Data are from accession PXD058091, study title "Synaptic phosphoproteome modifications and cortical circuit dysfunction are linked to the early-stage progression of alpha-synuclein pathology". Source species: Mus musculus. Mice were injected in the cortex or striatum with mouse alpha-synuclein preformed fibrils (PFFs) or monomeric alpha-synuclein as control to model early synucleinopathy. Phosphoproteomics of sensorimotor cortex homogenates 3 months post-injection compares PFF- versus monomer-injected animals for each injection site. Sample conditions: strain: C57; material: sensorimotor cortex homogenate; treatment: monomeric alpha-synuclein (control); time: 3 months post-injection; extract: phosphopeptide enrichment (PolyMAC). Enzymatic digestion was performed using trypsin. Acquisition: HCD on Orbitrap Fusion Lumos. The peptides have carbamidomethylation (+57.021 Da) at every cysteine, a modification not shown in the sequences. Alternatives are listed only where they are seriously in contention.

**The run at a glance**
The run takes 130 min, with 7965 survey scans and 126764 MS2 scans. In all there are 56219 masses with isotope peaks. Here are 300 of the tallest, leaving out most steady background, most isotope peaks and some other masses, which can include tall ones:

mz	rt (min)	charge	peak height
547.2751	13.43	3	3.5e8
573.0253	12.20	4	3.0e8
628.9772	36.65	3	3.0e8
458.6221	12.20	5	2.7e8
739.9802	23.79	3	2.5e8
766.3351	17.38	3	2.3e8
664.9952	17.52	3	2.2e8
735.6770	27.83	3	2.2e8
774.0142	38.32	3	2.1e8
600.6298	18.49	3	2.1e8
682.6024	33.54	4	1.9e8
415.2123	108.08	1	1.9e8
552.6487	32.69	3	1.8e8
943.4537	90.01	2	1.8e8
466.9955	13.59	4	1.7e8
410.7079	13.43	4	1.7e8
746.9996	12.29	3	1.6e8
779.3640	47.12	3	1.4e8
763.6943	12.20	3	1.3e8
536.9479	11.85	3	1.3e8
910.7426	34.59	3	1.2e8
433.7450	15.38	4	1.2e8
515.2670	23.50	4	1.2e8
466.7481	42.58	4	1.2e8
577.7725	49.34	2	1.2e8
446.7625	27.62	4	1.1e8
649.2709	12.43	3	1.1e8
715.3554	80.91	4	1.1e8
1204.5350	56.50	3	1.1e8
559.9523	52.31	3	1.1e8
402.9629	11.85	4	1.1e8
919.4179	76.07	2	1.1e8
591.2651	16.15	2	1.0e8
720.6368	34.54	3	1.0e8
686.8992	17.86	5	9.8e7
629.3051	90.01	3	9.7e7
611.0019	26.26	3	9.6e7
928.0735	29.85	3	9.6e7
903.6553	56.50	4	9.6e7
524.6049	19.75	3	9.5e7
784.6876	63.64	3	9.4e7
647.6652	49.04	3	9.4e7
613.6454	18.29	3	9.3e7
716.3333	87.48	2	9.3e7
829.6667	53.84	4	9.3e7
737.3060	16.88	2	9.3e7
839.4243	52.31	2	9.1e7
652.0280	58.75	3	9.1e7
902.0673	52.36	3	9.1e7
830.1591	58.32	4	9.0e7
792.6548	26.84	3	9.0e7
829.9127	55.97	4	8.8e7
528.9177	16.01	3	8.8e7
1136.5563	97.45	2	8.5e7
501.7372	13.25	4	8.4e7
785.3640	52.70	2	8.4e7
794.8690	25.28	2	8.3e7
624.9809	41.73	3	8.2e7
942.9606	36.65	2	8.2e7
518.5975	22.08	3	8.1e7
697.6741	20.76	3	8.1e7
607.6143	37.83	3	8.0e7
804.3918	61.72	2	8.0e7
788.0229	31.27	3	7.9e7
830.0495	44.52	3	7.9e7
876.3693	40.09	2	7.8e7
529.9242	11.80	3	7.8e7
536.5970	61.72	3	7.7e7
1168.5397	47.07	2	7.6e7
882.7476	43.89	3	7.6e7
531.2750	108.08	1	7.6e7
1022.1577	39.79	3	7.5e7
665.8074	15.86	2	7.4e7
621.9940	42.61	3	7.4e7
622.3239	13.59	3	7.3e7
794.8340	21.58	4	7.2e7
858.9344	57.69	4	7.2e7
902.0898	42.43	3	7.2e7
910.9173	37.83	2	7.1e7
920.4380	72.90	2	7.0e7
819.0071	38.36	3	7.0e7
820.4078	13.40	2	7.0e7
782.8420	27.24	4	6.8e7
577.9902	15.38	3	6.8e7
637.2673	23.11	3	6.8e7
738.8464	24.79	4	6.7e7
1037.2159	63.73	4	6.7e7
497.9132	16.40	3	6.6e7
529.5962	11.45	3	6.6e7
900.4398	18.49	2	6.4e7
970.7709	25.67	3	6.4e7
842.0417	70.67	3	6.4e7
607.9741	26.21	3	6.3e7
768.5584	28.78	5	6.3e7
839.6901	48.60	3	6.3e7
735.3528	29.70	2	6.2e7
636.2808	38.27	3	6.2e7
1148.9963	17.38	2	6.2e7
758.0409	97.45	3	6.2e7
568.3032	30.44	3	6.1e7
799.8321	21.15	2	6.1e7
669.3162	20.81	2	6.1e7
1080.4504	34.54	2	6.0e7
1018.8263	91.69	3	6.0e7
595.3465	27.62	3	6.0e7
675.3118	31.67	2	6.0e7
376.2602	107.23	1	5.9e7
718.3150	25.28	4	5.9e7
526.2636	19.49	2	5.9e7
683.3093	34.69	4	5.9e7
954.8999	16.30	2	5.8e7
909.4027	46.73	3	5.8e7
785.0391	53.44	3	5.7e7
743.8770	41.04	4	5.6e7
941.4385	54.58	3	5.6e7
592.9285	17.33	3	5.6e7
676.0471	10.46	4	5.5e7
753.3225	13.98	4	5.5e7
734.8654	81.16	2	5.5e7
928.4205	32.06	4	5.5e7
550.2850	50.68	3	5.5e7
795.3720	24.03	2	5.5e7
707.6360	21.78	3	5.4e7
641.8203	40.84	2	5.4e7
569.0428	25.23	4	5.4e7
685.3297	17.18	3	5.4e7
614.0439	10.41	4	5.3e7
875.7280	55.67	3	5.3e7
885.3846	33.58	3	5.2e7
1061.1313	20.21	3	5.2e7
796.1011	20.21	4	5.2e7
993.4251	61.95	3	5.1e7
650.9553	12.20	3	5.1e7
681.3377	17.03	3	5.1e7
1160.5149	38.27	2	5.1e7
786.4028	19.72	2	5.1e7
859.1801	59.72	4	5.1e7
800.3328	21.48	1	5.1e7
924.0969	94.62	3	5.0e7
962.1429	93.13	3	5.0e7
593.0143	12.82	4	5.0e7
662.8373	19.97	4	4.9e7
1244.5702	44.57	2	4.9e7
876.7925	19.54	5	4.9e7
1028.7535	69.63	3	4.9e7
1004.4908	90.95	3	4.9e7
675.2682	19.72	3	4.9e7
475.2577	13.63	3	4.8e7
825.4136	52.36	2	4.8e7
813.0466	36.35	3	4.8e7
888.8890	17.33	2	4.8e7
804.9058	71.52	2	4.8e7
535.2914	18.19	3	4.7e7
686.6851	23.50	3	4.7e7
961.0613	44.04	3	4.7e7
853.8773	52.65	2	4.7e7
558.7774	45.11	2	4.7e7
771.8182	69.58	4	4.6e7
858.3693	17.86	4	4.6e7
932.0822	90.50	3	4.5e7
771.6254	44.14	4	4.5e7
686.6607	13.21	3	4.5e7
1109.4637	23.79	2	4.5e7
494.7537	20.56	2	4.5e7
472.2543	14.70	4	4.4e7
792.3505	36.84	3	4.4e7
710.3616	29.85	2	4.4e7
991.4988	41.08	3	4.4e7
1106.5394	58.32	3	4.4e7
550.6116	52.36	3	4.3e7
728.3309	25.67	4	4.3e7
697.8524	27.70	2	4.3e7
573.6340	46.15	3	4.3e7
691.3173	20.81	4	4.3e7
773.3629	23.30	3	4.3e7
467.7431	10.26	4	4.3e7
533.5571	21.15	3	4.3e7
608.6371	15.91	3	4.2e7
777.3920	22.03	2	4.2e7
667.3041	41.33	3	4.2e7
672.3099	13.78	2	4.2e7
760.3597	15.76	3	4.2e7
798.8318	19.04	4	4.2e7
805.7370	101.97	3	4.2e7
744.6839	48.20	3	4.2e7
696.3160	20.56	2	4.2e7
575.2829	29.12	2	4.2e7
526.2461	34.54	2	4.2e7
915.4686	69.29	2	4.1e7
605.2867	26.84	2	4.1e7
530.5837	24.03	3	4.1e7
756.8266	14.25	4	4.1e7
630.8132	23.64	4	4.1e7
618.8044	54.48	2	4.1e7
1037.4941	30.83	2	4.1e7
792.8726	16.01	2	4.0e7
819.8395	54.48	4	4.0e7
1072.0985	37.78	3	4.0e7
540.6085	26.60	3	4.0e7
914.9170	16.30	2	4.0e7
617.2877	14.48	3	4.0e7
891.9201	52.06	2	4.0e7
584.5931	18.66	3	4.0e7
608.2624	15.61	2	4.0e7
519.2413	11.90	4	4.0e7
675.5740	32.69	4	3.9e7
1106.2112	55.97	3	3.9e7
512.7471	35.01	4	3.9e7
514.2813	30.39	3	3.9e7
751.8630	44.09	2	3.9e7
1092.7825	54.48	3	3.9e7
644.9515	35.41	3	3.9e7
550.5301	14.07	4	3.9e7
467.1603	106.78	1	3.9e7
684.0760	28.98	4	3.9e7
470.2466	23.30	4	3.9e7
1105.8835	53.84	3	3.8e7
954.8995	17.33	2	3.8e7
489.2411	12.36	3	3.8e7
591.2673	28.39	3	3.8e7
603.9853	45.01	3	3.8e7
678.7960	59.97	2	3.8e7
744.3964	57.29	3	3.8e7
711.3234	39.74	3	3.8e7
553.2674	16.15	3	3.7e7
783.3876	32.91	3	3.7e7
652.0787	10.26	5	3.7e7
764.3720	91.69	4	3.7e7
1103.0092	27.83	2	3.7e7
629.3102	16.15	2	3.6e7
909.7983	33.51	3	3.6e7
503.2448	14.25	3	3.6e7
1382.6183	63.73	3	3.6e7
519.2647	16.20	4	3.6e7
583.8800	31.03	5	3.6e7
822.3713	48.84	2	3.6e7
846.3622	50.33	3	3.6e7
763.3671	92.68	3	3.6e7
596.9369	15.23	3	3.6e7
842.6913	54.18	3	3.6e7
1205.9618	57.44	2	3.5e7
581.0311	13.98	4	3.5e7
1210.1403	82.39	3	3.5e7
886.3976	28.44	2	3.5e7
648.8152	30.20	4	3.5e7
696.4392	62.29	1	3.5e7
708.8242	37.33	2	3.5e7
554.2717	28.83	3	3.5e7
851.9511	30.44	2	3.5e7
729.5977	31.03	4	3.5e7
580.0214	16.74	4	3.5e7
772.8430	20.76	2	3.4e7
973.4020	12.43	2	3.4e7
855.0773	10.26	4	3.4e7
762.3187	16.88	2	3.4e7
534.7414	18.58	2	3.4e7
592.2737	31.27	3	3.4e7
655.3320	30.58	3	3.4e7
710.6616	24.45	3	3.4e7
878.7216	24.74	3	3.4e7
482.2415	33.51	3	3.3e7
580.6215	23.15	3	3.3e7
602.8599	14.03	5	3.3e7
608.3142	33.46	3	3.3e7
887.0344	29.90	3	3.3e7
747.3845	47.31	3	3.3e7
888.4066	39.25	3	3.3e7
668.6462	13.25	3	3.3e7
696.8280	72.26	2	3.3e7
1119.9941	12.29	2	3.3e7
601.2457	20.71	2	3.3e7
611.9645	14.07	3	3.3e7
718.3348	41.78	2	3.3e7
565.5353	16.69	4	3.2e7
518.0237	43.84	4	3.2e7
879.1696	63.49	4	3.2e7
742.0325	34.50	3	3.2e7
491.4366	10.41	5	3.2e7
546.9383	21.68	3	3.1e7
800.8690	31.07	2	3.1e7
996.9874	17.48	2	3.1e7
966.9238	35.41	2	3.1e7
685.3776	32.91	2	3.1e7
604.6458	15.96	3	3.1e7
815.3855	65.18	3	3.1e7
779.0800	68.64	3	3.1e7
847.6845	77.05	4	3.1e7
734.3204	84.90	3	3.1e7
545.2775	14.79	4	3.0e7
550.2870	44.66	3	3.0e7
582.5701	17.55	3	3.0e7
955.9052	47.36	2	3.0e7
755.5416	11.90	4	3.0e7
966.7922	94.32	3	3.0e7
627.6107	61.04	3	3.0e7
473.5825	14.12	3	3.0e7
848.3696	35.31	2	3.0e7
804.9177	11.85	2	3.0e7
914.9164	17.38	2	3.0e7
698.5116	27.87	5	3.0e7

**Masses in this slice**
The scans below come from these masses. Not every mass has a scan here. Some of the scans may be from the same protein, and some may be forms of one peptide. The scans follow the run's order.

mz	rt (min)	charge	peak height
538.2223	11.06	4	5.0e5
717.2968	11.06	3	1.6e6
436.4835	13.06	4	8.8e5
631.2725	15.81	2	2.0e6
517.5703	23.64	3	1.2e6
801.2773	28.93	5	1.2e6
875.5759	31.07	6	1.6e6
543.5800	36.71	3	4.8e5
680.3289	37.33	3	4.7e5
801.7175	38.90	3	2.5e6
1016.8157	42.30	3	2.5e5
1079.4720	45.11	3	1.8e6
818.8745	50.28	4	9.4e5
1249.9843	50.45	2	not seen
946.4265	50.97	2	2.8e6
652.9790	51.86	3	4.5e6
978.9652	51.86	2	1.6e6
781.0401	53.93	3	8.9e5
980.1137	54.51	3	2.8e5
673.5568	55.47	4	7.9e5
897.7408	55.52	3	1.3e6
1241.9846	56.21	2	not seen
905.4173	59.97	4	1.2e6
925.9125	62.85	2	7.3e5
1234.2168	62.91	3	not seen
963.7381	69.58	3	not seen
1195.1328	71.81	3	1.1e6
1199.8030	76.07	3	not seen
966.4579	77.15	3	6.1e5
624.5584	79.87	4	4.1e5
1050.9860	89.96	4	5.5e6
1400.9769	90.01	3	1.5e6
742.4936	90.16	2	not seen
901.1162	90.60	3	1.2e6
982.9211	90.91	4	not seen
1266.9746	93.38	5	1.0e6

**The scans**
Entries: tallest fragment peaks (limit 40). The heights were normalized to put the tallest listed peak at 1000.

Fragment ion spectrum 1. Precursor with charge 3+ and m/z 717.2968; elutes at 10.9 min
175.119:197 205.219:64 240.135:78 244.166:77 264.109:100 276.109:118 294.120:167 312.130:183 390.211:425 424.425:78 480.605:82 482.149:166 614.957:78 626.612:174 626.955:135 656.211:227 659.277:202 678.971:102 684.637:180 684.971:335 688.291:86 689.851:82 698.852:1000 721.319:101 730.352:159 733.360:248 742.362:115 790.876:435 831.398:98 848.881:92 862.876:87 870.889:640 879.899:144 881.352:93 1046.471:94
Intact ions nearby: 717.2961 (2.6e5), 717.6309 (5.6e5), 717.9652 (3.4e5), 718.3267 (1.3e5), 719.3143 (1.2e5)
Assigned peaks: y1 +R (175.119), y3 +TN (390.211), y6 +PQD (730.352), y7 +T (831.398), y12^2+ (698.852), y16^3+ (659.277), y17^3+ +S (688.291), b3 +SSH (312.130), y12-18^2+ (689.851), y13-98^2+ (733.360), y14-98^2+ (790.876), y15-98^2+ (870.889), b3-18 (294.120), b6-98 (656.211), p-98^3+ (684.637), p-98^3+ isotope (684.971)
Possible sequences:
1. SSHCDS(ph)PPRSQTPQDTNR (very high, 99%)

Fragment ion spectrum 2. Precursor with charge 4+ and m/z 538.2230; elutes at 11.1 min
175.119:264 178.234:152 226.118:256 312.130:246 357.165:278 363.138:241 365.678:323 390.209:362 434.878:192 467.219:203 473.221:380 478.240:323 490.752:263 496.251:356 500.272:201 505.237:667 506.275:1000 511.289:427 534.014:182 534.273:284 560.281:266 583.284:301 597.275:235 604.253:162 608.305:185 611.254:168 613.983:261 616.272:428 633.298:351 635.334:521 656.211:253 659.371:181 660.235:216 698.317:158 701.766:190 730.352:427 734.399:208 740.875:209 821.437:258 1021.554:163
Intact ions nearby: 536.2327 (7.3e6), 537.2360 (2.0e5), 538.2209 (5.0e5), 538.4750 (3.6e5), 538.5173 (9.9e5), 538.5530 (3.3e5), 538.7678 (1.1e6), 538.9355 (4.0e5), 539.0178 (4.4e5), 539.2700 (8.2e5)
The same neutral mass as scan 1, in a different charge state and at about the same time. The peaks in common include that scan's b3, y1, y3 and y6.
Assigned peaks: y1 +R (175.119), y3 +TN (390.209), y4 +D (505.237), y5 +Q (633.298), y6 +P (730.352), y6^2+ (365.678), b3 +SSH (312.130), y5-17 (616.272), y6-17^2+ (357.165), b6-98 (656.211), b11-98^2+ (611.254), b12-18^2+ (701.766)
Possible sequences:
1. SSHCDS(ph)PPRSQTPQDTNR (moderate, 80%)

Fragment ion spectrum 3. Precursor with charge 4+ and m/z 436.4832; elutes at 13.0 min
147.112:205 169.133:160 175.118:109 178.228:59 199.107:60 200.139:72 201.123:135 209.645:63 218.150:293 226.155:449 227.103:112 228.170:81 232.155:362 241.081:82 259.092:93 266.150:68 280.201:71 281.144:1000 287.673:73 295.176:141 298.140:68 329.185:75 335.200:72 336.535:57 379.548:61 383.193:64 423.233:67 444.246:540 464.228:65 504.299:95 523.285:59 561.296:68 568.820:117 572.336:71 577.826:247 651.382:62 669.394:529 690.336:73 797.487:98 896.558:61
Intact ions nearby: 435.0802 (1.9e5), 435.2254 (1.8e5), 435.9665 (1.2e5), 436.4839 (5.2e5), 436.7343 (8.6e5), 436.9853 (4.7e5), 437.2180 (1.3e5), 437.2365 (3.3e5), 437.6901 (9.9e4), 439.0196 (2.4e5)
Assigned peaks: y1 +K (147.112), y2 +A (218.150), y4 +PE (444.246), y5 +K (572.336), y6 +P (669.394), y6^2+ (335.200), y7 +K (797.487), y8 +V (896.558), y10^2+ +EE (577.826), b2 +PK (226.155), y2-18 (200.139), y2-17 (201.123), y3-18 (329.185), y6-18 (651.382), y9-18^2+ (504.299), y10-18^2+ (568.820), b3-98 (295.176), int. PE-28 (199.107), int. PE (227.103), int. VK (228.170), int. EE-18 (241.081), int. EE (259.092), int. PEA (298.140), int. PKPEA (523.285)
Possible sequences:
1. PKS(ph)PVEEVKPKPEAK (very high, 99%)

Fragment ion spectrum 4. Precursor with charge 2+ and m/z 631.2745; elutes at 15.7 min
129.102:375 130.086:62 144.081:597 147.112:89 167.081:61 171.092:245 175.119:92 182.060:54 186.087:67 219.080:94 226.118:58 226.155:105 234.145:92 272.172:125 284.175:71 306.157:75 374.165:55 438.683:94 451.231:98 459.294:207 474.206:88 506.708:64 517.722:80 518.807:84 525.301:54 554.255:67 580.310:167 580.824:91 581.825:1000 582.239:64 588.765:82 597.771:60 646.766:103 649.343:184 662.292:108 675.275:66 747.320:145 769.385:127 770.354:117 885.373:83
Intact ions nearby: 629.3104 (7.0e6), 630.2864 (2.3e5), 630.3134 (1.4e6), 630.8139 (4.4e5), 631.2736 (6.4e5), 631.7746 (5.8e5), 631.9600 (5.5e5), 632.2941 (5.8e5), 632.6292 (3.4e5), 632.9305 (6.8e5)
Assigned peaks: y1 +R (175.119), y2 +P (272.172), y7 (747.320), y7^2+ (374.165), b2 +M(ox)A (219.080), y7-98 (649.343), b6-64 (451.231)
Possible sequences:
1. M(ox)AGPAAPPGGS(ph)PR (high, 90%)

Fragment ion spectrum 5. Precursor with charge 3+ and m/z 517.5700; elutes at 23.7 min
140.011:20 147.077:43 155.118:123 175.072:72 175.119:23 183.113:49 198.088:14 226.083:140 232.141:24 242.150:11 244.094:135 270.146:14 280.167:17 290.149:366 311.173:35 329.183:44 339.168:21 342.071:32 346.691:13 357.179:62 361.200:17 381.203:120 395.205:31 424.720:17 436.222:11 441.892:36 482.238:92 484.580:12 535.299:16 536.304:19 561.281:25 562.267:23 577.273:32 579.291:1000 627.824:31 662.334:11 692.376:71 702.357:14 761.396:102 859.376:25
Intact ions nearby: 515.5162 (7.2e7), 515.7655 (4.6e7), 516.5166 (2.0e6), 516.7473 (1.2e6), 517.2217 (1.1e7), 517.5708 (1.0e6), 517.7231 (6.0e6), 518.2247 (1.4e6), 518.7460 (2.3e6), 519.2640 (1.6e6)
Assigned peaks: y1 +R (175.119), y2 +W (361.200), y4 +SE (577.273), y9^2+ (579.291), y10^2+ +P (627.824), y11-98^2+ (662.334), b3-98 (198.088), p-98^3+ (484.580), int. SRH (381.203)
Possible sequences:
1. GAS(ph)PSRHSISEWR picked at isotope +1 (very high, 98%)

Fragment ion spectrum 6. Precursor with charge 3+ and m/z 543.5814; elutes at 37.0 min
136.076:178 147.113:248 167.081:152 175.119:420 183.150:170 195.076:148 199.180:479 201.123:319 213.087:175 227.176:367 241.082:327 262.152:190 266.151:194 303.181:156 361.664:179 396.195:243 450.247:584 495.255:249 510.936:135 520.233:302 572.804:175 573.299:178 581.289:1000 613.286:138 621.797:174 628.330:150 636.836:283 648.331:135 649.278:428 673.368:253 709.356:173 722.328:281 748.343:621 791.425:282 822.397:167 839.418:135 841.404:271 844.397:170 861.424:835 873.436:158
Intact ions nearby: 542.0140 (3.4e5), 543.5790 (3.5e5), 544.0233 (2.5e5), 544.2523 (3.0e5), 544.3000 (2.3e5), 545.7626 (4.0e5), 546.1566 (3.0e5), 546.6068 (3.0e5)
Assigned peaks: y1 +R (175.119), y2 +Q (303.181), y3 +F (450.247), y4 +M (581.289), y6 +PL (791.425), y9^2+ +NRT(ph) (621.797), y9-98^2+ (572.804), y9-17^2+ (613.286), y10-98^2+ (636.836), b2-18 (241.082)
Possible sequences:
1. EEQNRT(ph)PLMFQR (very high, 99%)

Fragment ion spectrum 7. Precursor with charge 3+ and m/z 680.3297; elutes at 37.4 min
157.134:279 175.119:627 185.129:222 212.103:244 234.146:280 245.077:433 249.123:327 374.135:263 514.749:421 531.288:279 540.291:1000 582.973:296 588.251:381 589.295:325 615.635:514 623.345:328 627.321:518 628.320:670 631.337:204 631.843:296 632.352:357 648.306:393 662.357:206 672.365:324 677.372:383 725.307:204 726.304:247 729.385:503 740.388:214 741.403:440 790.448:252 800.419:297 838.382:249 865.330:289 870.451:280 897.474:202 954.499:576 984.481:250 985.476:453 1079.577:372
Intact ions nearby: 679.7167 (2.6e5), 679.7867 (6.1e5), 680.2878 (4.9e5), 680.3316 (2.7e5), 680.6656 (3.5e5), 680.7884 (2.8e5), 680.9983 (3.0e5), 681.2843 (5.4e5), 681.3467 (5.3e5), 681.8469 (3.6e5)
Assigned peaks: y1 +R (175.119), y6 (672.365), y7 +G (729.385), y8 +A (800.419), y9 +P (897.474), y10 +G (954.499)
Possible sequences:
1. GQGTLQHS(ph)PVGPAGPASIER (moderate, 80%)
2. GQGT(ph)LQHSPVGPAGPASIER (very low, 10%)
Too few site-determining ions to place the modification firmly.

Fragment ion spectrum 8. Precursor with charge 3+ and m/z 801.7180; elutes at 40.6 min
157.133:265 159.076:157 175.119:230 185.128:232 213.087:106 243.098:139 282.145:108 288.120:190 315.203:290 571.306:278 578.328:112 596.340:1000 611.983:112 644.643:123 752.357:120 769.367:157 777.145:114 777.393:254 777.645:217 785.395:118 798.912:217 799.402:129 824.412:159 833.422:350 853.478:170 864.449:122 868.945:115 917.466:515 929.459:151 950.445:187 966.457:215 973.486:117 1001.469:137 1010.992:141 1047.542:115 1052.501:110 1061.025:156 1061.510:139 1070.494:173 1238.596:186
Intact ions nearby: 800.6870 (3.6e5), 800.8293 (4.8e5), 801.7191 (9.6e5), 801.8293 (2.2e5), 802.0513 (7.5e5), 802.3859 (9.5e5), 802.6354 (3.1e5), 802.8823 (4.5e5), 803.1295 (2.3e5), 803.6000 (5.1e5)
Assigned peaks: y3 +PAK (315.203), y6 +PPS (596.340), y9 +SGL (853.478), y16^2+ (798.912), y19^2+ +PAS(ph) (966.457), b2 +LA (185.128), y6-18 (578.328), y17-98^2+ (833.422), y18-98^2+ (868.945), y19-98^2+ (917.466), y22-98^2+ (1061.025), a2 (157.133), int. TG (159.076), int. PPS (282.145), int. TGE (288.120)
Possible sequences:
1. LATGEPAS(ph)PHDSLGHSGLPPSPAK (high, 90%)

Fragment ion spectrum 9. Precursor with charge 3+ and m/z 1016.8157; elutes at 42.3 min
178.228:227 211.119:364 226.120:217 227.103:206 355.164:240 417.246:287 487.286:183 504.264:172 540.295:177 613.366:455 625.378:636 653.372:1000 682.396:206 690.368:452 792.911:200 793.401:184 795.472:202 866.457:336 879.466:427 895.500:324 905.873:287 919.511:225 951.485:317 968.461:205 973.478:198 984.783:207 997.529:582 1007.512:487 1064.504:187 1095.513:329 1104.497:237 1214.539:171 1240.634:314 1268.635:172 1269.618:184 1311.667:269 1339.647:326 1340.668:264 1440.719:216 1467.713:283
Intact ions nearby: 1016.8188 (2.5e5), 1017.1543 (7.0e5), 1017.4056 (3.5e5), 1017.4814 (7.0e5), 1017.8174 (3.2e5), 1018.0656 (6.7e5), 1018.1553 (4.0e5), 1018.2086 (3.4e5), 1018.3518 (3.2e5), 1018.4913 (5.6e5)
Assigned peaks: y4 (417.246), y6 +PV (613.366), y10 (1095.513), b5 (540.295), b6 +L (653.372), b8 +PE (879.466), b9 +Q (1007.512), b9^2+ (504.264), b12 +SSS (1268.635), b13 +A (1339.647), b14 +Q (1467.713), y7-98 (682.396), y8-98 (795.472), y10-98 (997.529), y13-98 (1240.634), y25-98^2+ (1269.618), b2-17 (211.119), b19-17^2+ (968.461), a6 (625.378), a13 (1311.667), int. PE (227.103)
Possible sequences:
1. ARPSQLPEQSSSAQQNGSVSDIS(ph)PVQAAK picked at isotope +1 (high, 95%)

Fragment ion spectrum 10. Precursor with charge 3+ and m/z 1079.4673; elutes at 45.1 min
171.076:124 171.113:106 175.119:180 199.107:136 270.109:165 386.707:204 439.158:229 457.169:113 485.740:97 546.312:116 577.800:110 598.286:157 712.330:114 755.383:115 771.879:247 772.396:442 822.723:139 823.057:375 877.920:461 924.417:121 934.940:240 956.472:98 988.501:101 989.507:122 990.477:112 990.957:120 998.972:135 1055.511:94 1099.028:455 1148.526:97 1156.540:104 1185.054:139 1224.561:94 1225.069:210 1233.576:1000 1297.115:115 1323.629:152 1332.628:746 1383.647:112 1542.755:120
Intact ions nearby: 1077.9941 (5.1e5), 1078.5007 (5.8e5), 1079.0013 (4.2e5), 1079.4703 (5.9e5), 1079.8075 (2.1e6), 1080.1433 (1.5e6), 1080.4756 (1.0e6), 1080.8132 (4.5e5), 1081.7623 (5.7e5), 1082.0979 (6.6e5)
Assigned peaks: y1 +R (175.119), y4 +SQR (546.312), y6 +PE (772.396), y6^2+ (386.707), y6-17 (755.383), y8-98^2+ (485.740), y10-98^2+ (577.800), y14-98 (1542.755), y14-98^2+ (771.879), y16-98^2+ (877.920), y17-98^2+ (934.940), y18-98^2+ (998.972), y19-98^2+ (1055.511), y20-98^2+ (1099.028), y21-98^2+ (1156.540), y22-98^2+ (1185.054), y23-98^2+ (1233.576), y25-98^2+ (1332.628), b6-18 (457.169), int. TP-28 (171.113), int. TP (199.107), int. PGD (270.109), int. PGDSLQ (598.286)
Possible sequences:
1. GDGGSTPTPGDSLQNPDTASEALS(ph)EPESQRR (moderate, 80%)
2. GDGGSTPTPGDSLQNPDTAS(ph)EALSEPESQRR (very low, 5%)
Too few site-determining ions to place the modification firmly.

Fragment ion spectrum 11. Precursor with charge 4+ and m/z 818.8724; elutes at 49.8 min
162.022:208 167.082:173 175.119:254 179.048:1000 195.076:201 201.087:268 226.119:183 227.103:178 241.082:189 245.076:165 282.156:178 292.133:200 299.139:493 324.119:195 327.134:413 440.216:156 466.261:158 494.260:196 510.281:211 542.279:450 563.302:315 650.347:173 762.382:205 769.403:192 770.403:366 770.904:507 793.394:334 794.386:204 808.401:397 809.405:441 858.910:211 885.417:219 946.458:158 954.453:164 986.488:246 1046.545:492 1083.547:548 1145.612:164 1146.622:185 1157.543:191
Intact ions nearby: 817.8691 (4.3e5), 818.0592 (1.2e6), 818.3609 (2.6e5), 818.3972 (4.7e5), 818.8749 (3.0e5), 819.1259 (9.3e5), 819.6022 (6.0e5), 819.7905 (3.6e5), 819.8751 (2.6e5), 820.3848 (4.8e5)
Assigned peaks: y1 +R (175.119), y4 +GPH (466.261), y5 +P (563.302), y5^2+ (282.156), y6 +S (650.347), y8 +SA (808.401), b2 +YY (327.134), a2 (299.139), p-98^4+ (794.386)
Possible sequences:
1. YYVNTTTNETTWERPSSS(ph)PGISASPGPHR (very low, 15%)
2. YYVNTTTNETTWERPSS(ph)SPGISASPGPHR (very low, 10%)
3. YYVNT(ph)TTNETTWERPSSSPGISASPGPHR (very low, 5%)
4. YYVNTT(ph)TNETTWERPSSSPGISASPGPHR (very low, 5%)
Too few site-determining ions to place the modification firmly.

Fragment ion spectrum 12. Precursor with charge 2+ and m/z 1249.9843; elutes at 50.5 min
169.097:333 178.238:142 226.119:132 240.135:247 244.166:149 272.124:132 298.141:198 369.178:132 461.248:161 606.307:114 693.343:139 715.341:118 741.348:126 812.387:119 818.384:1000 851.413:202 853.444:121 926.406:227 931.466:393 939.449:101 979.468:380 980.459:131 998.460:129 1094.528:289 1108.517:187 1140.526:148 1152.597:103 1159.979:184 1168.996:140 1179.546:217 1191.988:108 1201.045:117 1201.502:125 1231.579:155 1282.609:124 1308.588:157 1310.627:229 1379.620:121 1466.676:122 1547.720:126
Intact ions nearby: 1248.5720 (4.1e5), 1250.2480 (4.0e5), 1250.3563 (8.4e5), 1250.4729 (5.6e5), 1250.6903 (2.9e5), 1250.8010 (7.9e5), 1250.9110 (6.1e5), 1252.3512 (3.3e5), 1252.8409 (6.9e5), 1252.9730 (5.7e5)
Assigned peaks: y4 (461.248), y7 +PME (818.384), y8 +L (931.466), y9 +Y (1094.528), y10 +H (1231.579), y12-98^2+ (715.341), y16-98^2+ (926.406)
Possible sequences:
1. EM(ox)GTDGYSDS(ph)EHYLPMEGQTR (moderate, 75%)
2. EM(ox)GTDGYS(ph)DSEHYLPMEGQTR (very low, 15%)
Too few site-determining ions to place the modification firmly.

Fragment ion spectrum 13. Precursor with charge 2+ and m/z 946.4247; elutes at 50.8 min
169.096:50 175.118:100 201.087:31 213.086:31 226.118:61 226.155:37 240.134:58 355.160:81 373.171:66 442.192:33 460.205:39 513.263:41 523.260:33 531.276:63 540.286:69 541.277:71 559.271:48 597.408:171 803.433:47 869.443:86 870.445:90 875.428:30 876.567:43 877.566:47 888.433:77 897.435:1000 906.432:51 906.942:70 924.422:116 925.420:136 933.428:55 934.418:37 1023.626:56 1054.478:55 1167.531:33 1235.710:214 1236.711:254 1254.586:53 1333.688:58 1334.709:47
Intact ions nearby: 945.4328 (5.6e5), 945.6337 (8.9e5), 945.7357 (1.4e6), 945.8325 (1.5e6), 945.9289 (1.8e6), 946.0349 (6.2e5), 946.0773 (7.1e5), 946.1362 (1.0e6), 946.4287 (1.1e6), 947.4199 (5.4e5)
Assigned peaks: y1 +R (175.118), b8 (924.422), y5-18 (540.286), y5-17 (541.277), y8-98 (869.443), y8-98 isotope (870.445), b8 isotope (925.420)
Possible sequences:
1. AFTGREFDELS(ph)PSAQR picked at isotope +1 (low, 45%)
2. AFTGREFDELSPS(ph)AQR picked at isotope +1 (very low, 15%)
Too few site-determining ions to place the modification firmly.

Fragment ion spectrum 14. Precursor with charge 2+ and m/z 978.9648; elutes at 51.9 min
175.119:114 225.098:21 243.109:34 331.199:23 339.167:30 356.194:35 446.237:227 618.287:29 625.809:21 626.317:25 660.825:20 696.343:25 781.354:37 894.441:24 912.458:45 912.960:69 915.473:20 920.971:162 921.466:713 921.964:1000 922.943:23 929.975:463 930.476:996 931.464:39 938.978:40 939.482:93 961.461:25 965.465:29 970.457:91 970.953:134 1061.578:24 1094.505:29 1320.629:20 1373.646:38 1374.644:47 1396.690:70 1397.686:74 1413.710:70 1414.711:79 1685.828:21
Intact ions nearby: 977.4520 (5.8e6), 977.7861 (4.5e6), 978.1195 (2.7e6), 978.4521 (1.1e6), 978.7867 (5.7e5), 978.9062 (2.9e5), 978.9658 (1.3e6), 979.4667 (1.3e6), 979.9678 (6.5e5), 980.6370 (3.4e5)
Assigned peaks: y1 +R (175.119), y4 +AAE (446.237), y6 +GD (618.287), y7 +Y (781.354), y8 +L (894.441), y9 +A (965.465), y10 +E (1094.505), y11^2+ +R (625.809), b2 +QN (243.109), b3 +L (356.194), b12 (1396.690), b2-18 (225.098), b3-17 (339.167), b13-98 (1413.710), p-98^2+ (929.975), p-17^2+ (970.457), p-98^2+ isotope (930.476), p-17^2+ isotope (970.953), b12 isotope (1397.686), b13-98 isotope (1414.711)
Possible sequences:
1. QNLLAS(ph)REALYGDAAER (very high, 99%)

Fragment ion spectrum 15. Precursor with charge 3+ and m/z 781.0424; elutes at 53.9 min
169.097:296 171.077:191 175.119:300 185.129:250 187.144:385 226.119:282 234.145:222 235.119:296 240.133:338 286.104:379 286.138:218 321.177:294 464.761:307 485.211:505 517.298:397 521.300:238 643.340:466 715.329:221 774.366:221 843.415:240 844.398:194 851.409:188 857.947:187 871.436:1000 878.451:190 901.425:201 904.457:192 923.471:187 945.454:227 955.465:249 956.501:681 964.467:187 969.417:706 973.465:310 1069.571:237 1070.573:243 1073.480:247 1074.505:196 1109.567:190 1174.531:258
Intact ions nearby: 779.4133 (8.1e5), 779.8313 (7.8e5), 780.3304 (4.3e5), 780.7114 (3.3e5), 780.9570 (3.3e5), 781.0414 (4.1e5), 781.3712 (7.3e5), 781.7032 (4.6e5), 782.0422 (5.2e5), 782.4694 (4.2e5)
Assigned peaks: y2 +SK (234.145), y3 +S (321.177), y5 +PV (517.298), y9 (969.417), y9^2+ (485.211), b8 (843.415), b9 +L (956.501), b10 +L (1069.571), y7-98 (643.340), y9-98 (871.436), y11-98 (1073.480), y12-98 (1174.531), b2-17 (169.097), int. DGL (286.138), b10 isotope (1070.573)
Possible sequences:
1. GKEKEVDGLLTSDPMGS(ph)PVSSK (high, 90%)

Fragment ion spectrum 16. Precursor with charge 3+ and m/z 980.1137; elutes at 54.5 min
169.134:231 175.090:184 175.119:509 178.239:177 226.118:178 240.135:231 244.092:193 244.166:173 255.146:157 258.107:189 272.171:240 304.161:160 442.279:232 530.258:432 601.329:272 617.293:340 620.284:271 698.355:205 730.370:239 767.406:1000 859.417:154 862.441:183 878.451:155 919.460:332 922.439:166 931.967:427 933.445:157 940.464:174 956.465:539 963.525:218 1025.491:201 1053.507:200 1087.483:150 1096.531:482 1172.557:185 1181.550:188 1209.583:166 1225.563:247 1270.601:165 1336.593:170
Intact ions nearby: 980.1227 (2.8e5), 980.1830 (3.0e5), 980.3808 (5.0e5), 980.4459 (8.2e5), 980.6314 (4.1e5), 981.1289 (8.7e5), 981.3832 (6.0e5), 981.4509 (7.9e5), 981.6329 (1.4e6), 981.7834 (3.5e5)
Assigned peaks: y1 +R (175.119), y2 +E (304.161), y4 +PE (530.258), y5 +S (617.293), y6 +L (730.370), y7 +E (859.417), y8 +P (956.465), b11 (1087.483), y9-98 (1025.491), y10-98 (1096.531), y11-98 (1225.563), int. AGP (226.118), int. EAG (258.107)
Possible sequences:
1. TSEAGPDKETASTLVQEAS(ph)PELSPEER (high, 90%)

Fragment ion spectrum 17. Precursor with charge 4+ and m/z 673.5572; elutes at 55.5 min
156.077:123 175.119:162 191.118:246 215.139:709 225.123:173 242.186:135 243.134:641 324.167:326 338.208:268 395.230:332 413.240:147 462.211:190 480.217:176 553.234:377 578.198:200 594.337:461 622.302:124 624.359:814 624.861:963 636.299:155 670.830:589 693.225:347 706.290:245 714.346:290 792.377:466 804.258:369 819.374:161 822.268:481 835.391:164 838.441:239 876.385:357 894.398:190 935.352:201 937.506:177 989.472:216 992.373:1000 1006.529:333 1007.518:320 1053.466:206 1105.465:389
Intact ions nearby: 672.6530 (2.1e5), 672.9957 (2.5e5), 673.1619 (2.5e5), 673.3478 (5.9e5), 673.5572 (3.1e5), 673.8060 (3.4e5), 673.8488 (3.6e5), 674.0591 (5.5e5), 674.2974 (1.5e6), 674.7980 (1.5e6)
Assigned peaks: y1 +R (175.119), y7 (819.374), y12^3+ (480.217), b9 (1053.466), y11-98^2+ (622.302), y12-98^2+ (670.830), y13-98^2+ (714.346), b7-17 (792.377), a2 (191.118)
Possible sequences:
1. AFTGREFDELSPS(ph)AQRDACLNAR (high, 85%)

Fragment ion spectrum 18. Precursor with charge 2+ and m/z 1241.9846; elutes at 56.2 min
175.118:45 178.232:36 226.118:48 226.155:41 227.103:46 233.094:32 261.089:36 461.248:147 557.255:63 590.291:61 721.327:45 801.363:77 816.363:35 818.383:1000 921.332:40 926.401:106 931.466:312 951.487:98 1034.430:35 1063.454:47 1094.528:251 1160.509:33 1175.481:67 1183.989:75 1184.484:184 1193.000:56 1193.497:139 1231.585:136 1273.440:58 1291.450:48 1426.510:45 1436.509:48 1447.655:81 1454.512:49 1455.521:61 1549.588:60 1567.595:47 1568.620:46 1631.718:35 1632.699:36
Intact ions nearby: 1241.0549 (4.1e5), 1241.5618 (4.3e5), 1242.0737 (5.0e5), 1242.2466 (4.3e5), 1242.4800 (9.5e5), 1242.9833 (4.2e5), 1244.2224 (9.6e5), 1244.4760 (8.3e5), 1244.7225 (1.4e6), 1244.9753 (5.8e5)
Assigned peaks: y1 +R (175.118), y4 +GQT (461.248), y5 +E (590.291), y6 +M (721.327), y7 +P (818.383), y8 +L (931.466), y9 +Y (1094.528), y10 +H (1231.585), y12 +SE (1447.655), b2 +EM (261.089), y7-17 (801.363), y14-98 (1631.718), y14-98^2+ (816.363), y16-98^2+ (926.401), y18-98^2+ (1034.430), b12-98 (1291.450), b13-98 (1454.512), b14-98 (1567.595), a2 (233.094), p-98^2+ (1193.000), p-98^2+ isotope (1193.497), b13-98 isotope (1455.521)
Possible sequences:
1. EMGTDGYS(ph)DSEHYLPMEGQTR (high, 95%)

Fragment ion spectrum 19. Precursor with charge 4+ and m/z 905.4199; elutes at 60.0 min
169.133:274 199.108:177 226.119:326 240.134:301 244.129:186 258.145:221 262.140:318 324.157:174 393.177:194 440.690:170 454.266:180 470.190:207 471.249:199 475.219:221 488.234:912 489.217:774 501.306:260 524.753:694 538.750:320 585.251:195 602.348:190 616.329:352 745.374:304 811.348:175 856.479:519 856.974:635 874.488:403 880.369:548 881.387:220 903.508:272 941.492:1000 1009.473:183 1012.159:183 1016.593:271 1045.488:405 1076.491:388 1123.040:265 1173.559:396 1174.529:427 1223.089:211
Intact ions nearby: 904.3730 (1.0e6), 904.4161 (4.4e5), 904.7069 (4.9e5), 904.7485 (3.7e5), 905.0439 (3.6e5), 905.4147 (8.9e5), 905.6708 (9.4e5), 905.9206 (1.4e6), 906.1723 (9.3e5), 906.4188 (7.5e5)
Assigned peaks: y2 +DK (262.140), y4 +PE (488.234), y5 +K (616.329), y6 +E (745.374), y8 +PV (941.492), y8^2+ (471.249), y17^2+ (1009.473), y20^2+ +GVA (1123.040), y21^2+ +T (1173.559), y22^2+ +V (1223.089), b5 (585.251), b7 +PE (811.348), y2-18 (244.129), b4-18 (470.190), b8-98 (880.369), b8-98^2+ (440.690), b9-98^2+ (489.217), b10-98 (1076.491), b10-98^2+ (538.750), int. EK-18 (240.134), int. EK (258.145), int. PPE (324.157), int. PVEK (454.266)
Possible sequences:
1. (ac)-SDKDPPES(ph)PVVTGVASTLKDENCEPVEKPEDK (high, 90%)

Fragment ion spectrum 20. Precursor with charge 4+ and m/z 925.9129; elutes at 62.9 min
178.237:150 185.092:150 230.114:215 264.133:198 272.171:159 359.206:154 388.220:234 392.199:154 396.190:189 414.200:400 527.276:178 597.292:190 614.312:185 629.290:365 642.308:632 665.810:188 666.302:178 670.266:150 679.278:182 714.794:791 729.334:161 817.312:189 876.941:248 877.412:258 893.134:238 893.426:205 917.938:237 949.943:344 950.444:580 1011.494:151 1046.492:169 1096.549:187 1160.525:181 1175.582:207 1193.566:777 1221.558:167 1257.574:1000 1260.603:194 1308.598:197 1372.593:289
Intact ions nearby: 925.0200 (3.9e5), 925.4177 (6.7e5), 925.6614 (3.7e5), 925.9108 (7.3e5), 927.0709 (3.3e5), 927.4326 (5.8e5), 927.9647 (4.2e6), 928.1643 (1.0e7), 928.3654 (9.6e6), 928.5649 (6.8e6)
Assigned peaks: y4 (392.199), y7 +AHE (729.334), y10 +GLM(ox) (1046.492), y12 +GG (1160.525), y13 +P (1257.574), y13^2+ (629.290), y14 +D (1372.593), y19^2+ (949.943), y13-64^2+ (597.292), y14-64 (1308.598), y19-64^2+ (917.938), int. PSTQ (414.200), int. PSTQLD (642.308), y19^2+ isotope (950.444)
Possible sequences:
1. MEPPS(ph)PTQEGGPSQNALPSTQLDPGGGLM(ox)AHEGGMK picked at isotope +1 (very low, 35%)
2. MEPPSPTQEGGPS(ph)QNALPSTQLDPGGGLM(ox)AHEGGMK picked at isotope +1 (very low, 10%)
3. MEPPSPT(ph)QEGGPSQNALPSTQLDPGGGLM(ox)AHEGGMK picked at isotope +1 (very low, 5%)
Too few site-determining ions to place the modification firmly.

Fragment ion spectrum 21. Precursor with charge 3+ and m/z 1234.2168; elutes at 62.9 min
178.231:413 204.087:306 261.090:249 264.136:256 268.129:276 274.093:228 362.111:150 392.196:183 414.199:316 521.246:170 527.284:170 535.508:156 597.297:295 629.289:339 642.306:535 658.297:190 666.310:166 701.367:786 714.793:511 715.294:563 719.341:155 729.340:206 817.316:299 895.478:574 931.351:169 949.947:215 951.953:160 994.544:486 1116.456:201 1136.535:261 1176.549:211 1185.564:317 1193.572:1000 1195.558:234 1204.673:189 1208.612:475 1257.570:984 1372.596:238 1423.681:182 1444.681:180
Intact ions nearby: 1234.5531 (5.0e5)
Assigned peaks: y4 (392.196), y6 +HE (658.297), y7 +A (729.340), y13 (1257.570), y13^2+ (629.289), y14 +D (1372.596), y19^2+ (949.947), b2 +ME (261.090), y13-64 (1193.572), int. PPS(ph) (362.111), int. PSTQ (414.199), int. PSTQL (527.284), int. PSTQLD (642.306)
Possible sequences:
1. MEPPS(ph)PTQEGGPSQNALPSTQLDPGGGLM(ox)AHEGGMK picked at isotope +1 (very low, 35%)
2. MEPPSPTQEGGPS(ph)QNALPSTQLDPGGGLM(ox)AHEGGMK picked at isotope +1 (very low, 10%)
3. MEPPSPT(ph)QEGGPSQNALPSTQLDPGGGLM(ox)AHEGGMK picked at isotope +1 (very low, 5%)
Too few site-determining ions to place the modification firmly.

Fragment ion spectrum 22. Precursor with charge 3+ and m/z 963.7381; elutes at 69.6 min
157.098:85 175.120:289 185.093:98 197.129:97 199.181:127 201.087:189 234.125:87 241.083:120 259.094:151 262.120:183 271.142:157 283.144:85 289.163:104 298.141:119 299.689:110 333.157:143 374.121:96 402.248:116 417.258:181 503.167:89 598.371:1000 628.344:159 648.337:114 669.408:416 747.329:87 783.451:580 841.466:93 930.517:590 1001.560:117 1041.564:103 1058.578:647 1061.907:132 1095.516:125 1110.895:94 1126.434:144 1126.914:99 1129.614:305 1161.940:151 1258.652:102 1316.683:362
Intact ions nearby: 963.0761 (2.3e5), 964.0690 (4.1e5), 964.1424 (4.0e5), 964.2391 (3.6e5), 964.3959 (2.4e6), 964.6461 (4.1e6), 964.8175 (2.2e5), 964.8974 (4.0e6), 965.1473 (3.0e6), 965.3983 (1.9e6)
Assigned peaks: y1 +R (175.120), y2 +N (289.163), y3 +I (402.248), y5 +PV (598.371), y5^2+ (299.689), y6 +A (669.408), y7 +N (783.451), y8 +F (930.517), y9 +A (1001.560), y10 +G (1058.578), y11 +A (1129.614), y12 +E (1258.652), int. PV (197.129), int. EA (201.087), int. FN-28 (234.125), int. EE-18 (241.083), int. EE (259.094), int. FN (262.120), int. NAP (283.144), int. AFN (333.157)
Possible sequences:
1. M(ox)RSDS(ph)ENGEEEEAAEAGAFNAPVINR (low, 45%)
2. M(ox)RS(ph)DSENGEEEEAAEAGAFNAPVINR (low, 45%)
Too few site-determining ions to place the modification firmly.

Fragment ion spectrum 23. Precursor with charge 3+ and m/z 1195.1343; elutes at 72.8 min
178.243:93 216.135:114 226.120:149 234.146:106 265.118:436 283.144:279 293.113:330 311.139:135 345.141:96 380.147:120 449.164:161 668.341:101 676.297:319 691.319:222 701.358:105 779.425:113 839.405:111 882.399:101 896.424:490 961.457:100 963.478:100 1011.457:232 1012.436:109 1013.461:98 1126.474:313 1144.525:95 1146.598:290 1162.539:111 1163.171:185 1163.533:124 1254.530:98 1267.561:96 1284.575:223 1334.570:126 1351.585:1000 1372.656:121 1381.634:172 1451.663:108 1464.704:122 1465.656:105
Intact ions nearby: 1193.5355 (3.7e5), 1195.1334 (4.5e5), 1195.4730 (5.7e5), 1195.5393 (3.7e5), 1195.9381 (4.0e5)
Assigned peaks: y6 (668.341), y9 +GGG (839.405), y10 +G (896.424), y11 +D (1011.457), y12 +D (1126.474), y13 +Q (1254.530), y14 +P (1351.585), y14^2+ (676.297), b2 +FY (311.139), y14-17 (1334.570), y20-98^2+ (1013.461), a2 (283.144), int. PQ (226.120), int. YT (265.118), int. YSE (380.147)
Possible sequences:
1. FYYSEEDHGDGCS(ph)YTDLLPQDDGGGGGYSSVR (very low, 35%)
2. FYYS(ph)EEDHGDGCSYTDLLPQDDGGGGGYSSVR (very low, 20%)
3. FYYSEEDHGDGCSYT(ph)DLLPQDDGGGGGYSSVR (very low, 15%)
4. FYYSEEDHGDGCSY(ph)TDLLPQDDGGGGGYSSVR (very low, 5%)
Too few site-determining ions to place the modification firmly.

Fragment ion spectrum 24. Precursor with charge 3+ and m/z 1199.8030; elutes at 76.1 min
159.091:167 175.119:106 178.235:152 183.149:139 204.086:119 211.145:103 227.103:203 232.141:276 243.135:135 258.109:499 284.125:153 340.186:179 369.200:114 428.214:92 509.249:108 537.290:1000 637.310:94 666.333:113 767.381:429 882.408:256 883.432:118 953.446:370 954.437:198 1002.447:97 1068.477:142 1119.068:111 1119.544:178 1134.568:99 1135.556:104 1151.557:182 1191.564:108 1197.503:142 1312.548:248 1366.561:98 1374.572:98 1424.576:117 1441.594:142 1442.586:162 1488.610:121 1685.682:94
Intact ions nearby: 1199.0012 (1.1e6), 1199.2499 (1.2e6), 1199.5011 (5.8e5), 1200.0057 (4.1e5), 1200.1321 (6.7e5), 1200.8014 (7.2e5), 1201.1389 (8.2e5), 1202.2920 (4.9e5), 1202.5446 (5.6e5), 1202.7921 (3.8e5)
Assigned peaks: y1 +R (175.119), y2 +G (232.141), y3 +H (369.200), y5 +PA (537.290), y6 +E (666.333), y7 +T (767.381), y8 +D (882.408), y9 +A (953.446), y10 +D (1068.477), y12 +DE (1312.548), y13 +E (1441.594), b3 +GAE (258.109), b5 +LG (428.214), int. PL-28 (183.149), int. PL (211.145), int. PE (227.103), int. EL (243.135), int. GPE (284.125), int. EPL (340.186), imm(W) (159.091), y13 isotope (1442.586)
Possible sequences:
1. GAELGPEPLELS(ph)DS(ph)GDDAGWEDEDADTEPAHGR (high, 90%)

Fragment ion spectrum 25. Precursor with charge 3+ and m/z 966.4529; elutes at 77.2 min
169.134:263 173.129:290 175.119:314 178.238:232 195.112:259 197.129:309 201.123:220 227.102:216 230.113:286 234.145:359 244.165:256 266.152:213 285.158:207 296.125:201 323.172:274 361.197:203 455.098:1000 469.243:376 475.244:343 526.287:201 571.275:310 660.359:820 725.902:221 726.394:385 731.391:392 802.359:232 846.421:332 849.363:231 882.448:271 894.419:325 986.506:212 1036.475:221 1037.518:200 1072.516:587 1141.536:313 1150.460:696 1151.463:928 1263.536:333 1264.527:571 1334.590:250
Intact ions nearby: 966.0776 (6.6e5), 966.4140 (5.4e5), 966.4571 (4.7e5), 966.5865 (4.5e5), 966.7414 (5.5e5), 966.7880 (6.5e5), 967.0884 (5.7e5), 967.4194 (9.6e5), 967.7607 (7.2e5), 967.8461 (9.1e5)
Assigned peaks: y2 +SK (234.145), y6 (660.359), y7 +A (731.391), y8 +D (846.421), y10 +PE (1072.516), b2 +SL (201.123), y11-98 (1141.536), y11-98^2+ (571.275), y12-18 (1334.590), y17-98^2+ (894.419), b6-18 (469.243), a2 (173.129), int. TGA (230.113), int. PVIES (526.287)
Possible sequences:
1. SLGTGAPVIESPYGESIS(ph)PEDAPESISK (high, 90%)

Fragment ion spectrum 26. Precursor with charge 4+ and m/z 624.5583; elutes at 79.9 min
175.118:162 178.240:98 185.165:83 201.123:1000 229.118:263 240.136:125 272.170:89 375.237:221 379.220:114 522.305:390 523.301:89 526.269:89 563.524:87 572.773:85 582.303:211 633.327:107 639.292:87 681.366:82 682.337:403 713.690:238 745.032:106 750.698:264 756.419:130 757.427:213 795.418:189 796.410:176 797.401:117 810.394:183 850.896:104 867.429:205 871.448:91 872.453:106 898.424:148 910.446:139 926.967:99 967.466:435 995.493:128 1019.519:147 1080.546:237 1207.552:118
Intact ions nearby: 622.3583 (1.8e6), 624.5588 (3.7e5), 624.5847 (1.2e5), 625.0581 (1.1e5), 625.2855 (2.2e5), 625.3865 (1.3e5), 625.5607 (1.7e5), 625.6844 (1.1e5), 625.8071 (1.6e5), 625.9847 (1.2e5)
Assigned peaks: y1 +R (175.118), y3 +SL (375.237), y4 +F (522.305), y5 +C (682.337), y6 +I (795.418), y7 +D (910.446), y8 +G (967.466), y9 +L (1080.546), y18^3+ (713.690), b2 +DL (229.118), b15^2+ (850.896), b16-18^2+ (898.424), a2 (201.123)
Possible sequences:
1. DLQSAEKEEQEKLGDICFSLR (very high, 99%)

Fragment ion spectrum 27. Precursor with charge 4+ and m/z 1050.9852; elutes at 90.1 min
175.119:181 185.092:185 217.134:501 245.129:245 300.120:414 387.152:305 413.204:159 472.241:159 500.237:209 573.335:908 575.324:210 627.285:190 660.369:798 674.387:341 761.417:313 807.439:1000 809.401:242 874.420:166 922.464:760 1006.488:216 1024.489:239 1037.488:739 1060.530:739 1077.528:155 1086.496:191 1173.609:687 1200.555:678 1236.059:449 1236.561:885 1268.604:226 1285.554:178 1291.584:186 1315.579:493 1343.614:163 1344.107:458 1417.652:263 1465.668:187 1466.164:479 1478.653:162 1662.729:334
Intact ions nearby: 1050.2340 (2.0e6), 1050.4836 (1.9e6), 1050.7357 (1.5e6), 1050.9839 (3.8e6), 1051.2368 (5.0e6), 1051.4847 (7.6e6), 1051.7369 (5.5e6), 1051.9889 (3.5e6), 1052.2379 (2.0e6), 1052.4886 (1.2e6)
Assigned peaks: y1 +R (175.119), y5 (573.335), y6 +S (660.369), y7 +F (807.439), y8 +D (922.464), y9 +D (1037.488), y10 +Y (1200.555), y11 +D (1315.579), y12 +Y (1478.653), y14 +PS (1662.729), b6 (674.387), b7 +S (761.417), b10 +PSD (1060.530), b11 +I (1173.609), y23-98^2+ (1236.059), y25-98^2+ (1343.614), y27-98^2+ (1465.668), int. SP (185.092), int. PF-28 (217.134), int. PF (245.129), int. PSD (300.120), int. SPSD (387.152), int. PSDI (413.204), y23-98^2+ isotope (1236.561), y25-98^2+ isotope (1344.107), y27-98^2+ isotope (1466.164)
Possible sequences:
1. VKEFGISPSDIPFSQGGGSRPDLS(ph)PSYDYDDFSPSITR (moderate, 70%)
2. VKEFGISPSDIPFSQGGGS(ph)RPDLSPSYDYDDFSPSITR (very low, 15%)
Too few site-determining ions to place the modification firmly.

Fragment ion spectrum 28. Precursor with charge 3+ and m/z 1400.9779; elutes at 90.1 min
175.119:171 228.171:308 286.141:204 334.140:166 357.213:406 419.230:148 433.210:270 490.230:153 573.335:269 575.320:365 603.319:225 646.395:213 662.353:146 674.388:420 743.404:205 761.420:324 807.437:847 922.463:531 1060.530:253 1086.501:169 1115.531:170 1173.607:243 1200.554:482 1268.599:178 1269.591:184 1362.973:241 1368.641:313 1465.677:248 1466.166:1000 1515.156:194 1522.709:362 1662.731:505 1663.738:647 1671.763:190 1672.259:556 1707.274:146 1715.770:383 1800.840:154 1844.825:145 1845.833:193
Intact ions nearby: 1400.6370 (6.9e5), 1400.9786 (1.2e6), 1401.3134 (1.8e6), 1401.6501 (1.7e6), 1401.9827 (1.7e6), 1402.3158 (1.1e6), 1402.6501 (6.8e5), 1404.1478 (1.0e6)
Assigned peaks: y1 +R (175.119), y5 (573.335), y7 +FS (807.437), y8 +D (922.463), y10 +YD (1200.554), y14 (1662.731), b2 +VK (228.171), b3 +E (357.213), b6 +FGI (674.388), b7 +S (761.420), b10 +PSD (1060.530), b11 +I (1173.607), y16-98 (1844.825), y27-98^2+ (1465.677), y31-98^2+ (1671.763), b7-18 (743.404), a6 (646.395), int. EFG (334.140), y14 isotope (1663.738), y31-98^2+ isotope (1672.259), y16-98 isotope (1845.833)
Possible sequences:
1. VKEFGISPSDIPFSQGGGSRPDLS(ph)PSYDYDDFSPSITR (moderate, 80%)
2. VKEFGISPSDIPFS(ph)QGGGSRPDLSPSYDYDDFSPSITR (very low, 5%)
Too few site-determining ions to place the modification firmly.

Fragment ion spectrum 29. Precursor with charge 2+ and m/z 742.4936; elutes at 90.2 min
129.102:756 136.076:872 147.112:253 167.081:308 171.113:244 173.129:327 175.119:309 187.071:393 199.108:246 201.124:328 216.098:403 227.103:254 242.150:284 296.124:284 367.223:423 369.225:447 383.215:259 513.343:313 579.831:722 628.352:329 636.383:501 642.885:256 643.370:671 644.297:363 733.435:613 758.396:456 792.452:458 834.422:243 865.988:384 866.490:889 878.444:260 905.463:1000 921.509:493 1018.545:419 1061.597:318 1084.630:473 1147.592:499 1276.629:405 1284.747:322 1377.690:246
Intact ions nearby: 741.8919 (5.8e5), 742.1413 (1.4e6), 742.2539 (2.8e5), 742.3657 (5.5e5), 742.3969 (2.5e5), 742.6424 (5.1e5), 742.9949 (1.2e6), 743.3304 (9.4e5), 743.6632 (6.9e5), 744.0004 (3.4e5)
Assigned peaks: none
Possible sequences: unidentified

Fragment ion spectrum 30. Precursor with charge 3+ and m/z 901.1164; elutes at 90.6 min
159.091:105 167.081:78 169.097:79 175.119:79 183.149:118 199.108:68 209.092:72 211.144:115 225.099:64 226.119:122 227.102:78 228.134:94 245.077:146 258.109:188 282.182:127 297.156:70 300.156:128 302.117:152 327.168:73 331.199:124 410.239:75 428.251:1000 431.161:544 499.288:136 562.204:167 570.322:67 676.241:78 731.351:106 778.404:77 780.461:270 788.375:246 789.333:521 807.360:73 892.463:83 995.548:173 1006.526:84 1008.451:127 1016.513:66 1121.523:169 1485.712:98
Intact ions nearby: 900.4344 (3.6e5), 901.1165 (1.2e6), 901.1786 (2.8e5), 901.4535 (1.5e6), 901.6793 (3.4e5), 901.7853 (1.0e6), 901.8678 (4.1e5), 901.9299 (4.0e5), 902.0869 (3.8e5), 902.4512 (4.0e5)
Assigned peaks: y3 +PSK (331.199), y4 +P (428.251), y5 +A (499.288), y6 +A (570.322), y8 +PL (780.461), y10 +SQ (995.548), b9 (1008.451), b10 +I (1121.523), y4-18 (410.239), b4-98 (327.168), int. PLA (282.182)
Possible sequences:
1. VASS(ph)VEQLNIIEDEVSQPLAAPPSK (low, 50%)
2. VAS(ph)SVEQLNIIEDEVSQPLAAPPSK (low, 40%)
Too few site-determining ions to place the modification firmly.

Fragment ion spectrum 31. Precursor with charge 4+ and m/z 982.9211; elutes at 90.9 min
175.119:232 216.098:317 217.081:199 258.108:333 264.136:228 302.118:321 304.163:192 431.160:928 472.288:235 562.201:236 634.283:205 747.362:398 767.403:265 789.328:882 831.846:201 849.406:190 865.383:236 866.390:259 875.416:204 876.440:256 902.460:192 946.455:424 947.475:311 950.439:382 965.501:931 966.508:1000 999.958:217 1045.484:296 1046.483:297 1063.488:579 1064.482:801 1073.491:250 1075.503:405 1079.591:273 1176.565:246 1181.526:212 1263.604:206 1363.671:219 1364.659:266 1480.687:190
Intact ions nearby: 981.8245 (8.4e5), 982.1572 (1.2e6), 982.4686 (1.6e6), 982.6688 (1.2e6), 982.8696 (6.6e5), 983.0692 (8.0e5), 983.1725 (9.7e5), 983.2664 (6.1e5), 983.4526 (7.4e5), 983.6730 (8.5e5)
Assigned peaks: y7 (902.460), y11 (1363.671), b2 +SQ (216.098), y18-17^2+ (1064.482)
Possible sequences:
1. SQEDEEEISTS(ph)PGVSEFVSDAFDTCSLNQEDLRK (very low, 30%)
2. SQEDEEEIS(ph)TSPGVSEFVSDAFDTCSLNQEDLRK (very low, 10%)
3. SQEDEEEISTSPGVS(ph)EFVSDAFDTCSLNQEDLRK (very low, 5%)
4. S(ph)QEDEEEISTSPGVSEFVSDAFDTCSLNQEDLRK (very low, 5%)
Too few site-determining ions to place the modification firmly.

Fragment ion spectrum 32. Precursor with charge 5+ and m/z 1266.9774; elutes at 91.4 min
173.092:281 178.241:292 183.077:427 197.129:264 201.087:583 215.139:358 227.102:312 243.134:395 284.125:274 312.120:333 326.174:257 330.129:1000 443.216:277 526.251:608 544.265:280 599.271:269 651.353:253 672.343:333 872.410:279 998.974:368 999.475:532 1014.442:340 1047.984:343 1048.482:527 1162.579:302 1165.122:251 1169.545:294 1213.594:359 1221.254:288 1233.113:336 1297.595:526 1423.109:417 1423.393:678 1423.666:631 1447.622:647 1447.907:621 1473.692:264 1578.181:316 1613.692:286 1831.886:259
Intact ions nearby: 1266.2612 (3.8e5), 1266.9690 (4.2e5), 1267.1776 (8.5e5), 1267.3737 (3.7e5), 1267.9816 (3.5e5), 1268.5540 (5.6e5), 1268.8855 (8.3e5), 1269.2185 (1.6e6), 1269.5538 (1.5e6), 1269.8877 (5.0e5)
Assigned peaks: none
Possible sequences: no peptide assigned

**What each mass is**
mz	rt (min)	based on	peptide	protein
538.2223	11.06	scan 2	SSHCDS(ph)PPRSQTPQDTNR (uncertain)	Bnip3, if the peptide is right
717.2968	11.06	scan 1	SSHCDS(ph)PPRSQTPQDTNR	Bnip3
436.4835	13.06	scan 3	PKS(ph)PVEEVKPKPEAK	Nefm
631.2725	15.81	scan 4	M(ox)AGPAAPPGGS(ph)PR	Cacna1a
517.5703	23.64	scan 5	GAS(ph)PSRHSISEWR picked at isotope +1	Pitpnm2
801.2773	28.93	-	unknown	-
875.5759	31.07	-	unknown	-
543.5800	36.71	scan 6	EEQNRT(ph)PLMFQR	Cacna1a
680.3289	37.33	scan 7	GQGTLQHS(ph)PVGPAGPASIER (site uncertain)	Cstf2
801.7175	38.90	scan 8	LATGEPAS(ph)PHDSLGHSGLPPSPAK	Cacna1a
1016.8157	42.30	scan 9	ARPSQLPEQSSSAQQNGSVSDIS(ph)PVQAAK picked at isotope +1	Kif2a (or a close relative)
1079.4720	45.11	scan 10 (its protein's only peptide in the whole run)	GDGGSTPTPGDSLQNPDTASEALS(ph)EPESQRR (site uncertain)	Miga2 (rests on one peptide)
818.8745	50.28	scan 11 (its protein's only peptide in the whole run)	YYVNTTTNETTWERPSSS(ph)PGISASPGPHR (only a guess)	a variant or close relative of Gas7, if the peptide is right (rests on one peptide)
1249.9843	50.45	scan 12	EM(ox)GTDGYSDS(ph)EHYLPMEGQTR (site uncertain)	Cacna1a
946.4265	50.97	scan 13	AFTGREFDELS(ph)PSAQR picked at isotope +1 (only a guess)	Atp2a2, if the peptide is right
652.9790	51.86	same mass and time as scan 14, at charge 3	QNLLAS(ph)REALYGDAAER	Cacna1a
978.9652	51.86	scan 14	QNLLAS(ph)REALYGDAAER	Cacna1a
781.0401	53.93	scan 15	GKEKEVDGLLTSDPMGS(ph)PVSSK	Atxn2l
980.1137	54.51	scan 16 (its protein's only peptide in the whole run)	TSEAGPDKETASTLVQEAS(ph)PELSPEER	Chlsn (rests on one peptide)
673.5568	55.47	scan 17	AFTGREFDELSPS(ph)AQRDACLNAR	Atp2a2
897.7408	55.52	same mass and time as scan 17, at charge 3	AFTGREFDELSPS(ph)AQRDACLNAR	Atp2a2
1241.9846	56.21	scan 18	EMGTDGYS(ph)DSEHYLPMEGQTR	Cacna1a
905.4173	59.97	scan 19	(ac)-SDKDPPES(ph)PVVTGVASTLKDENCEPVEKPEDK	Fam114a2
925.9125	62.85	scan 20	MEPPS(ph)PTQEGGPSQNALPSTQLDPGGGLM(ox)AHEGGMK picked at isotope +1 (only a guess)	Cacna1a, if the peptide is right
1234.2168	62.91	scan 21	MEPPS(ph)PTQEGGPSQNALPSTQLDPGGGLM(ox)AHEGGMK picked at isotope +1 (only a guess)	Cacna1a, if the peptide is right
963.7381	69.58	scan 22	M(ox)RSDS(ph)ENGEEEEAAEAGAFNAPVINR (site uncertain)	Prkar2b
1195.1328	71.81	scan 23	FYYSEEDHGDGCS(ph)YTDLLPQDDGGGGGYSSVR (only a guess)	Kcna4, if the peptide is right
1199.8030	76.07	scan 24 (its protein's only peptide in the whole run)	GAELGPEPLELS(ph)DS(ph)GDDAGWEDEDADTEPAHGR	Prmt3 (rests on one peptide)
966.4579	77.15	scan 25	SLGTGAPVIESPYGESIS(ph)PEDAPESISK	Cstf2
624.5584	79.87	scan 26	DLQSAEKEEQEKLGDICFSLR	Syt1
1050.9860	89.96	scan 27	VKEFGISPSDIPFSQGGGSRPDLS(ph)PSYDYDDFSPSITR (site uncertain)	Kif2a
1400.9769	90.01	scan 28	VKEFGISPSDIPFSQGGGSRPDLS(ph)PSYDYDDFSPSITR (site uncertain)	Kif2a
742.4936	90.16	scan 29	unknown	-
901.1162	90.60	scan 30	VASS(ph)VEQLNIIEDEVSQPLAAPPSK (site uncertain)	Pitpnm2
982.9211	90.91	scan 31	SQEDEEEISTS(ph)PGVSEFVSDAFDTCSLNQEDLRK (only a guess)	Syap1, if the peptide is right
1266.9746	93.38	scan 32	unknown	-

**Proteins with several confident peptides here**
- Scans 4, 6, 8, 12, 14 and 18: 5 peptides of Voltage-dependent P/Q-type calcium channel subunit alpha-1A (Cacna1a, P97445). These scans cover residues 787-803, 1031-1054, 1930-1941, 2021-2041 and 2263-2275 of its 2368 residues. Scans 20 and 21 may belong here too.
- Scans 5 and 30: 2 peptides of Membrane-associated phosphatidylinositol transfer protein 2 (Pitpnm2, Q6ZPQ6). These scans cover residues 314-326 and 394-418 of its 1335 residues.
- Scans 7 and 25: 2 peptides of BetaCstF-64 variant 3 (Cstf2, B3V097). These scans cover residues 103-130 and 295-314 of its 630 residues.
- Scans 9, 27 and 28: 2 peptides of Isoform 1 of Kinesin-like protein KIF2A (Kif2a, P28740-1). These scans cover residues 90-118 and 522-559 of its 716 residues. 1 of the peptides could also come from a close relative.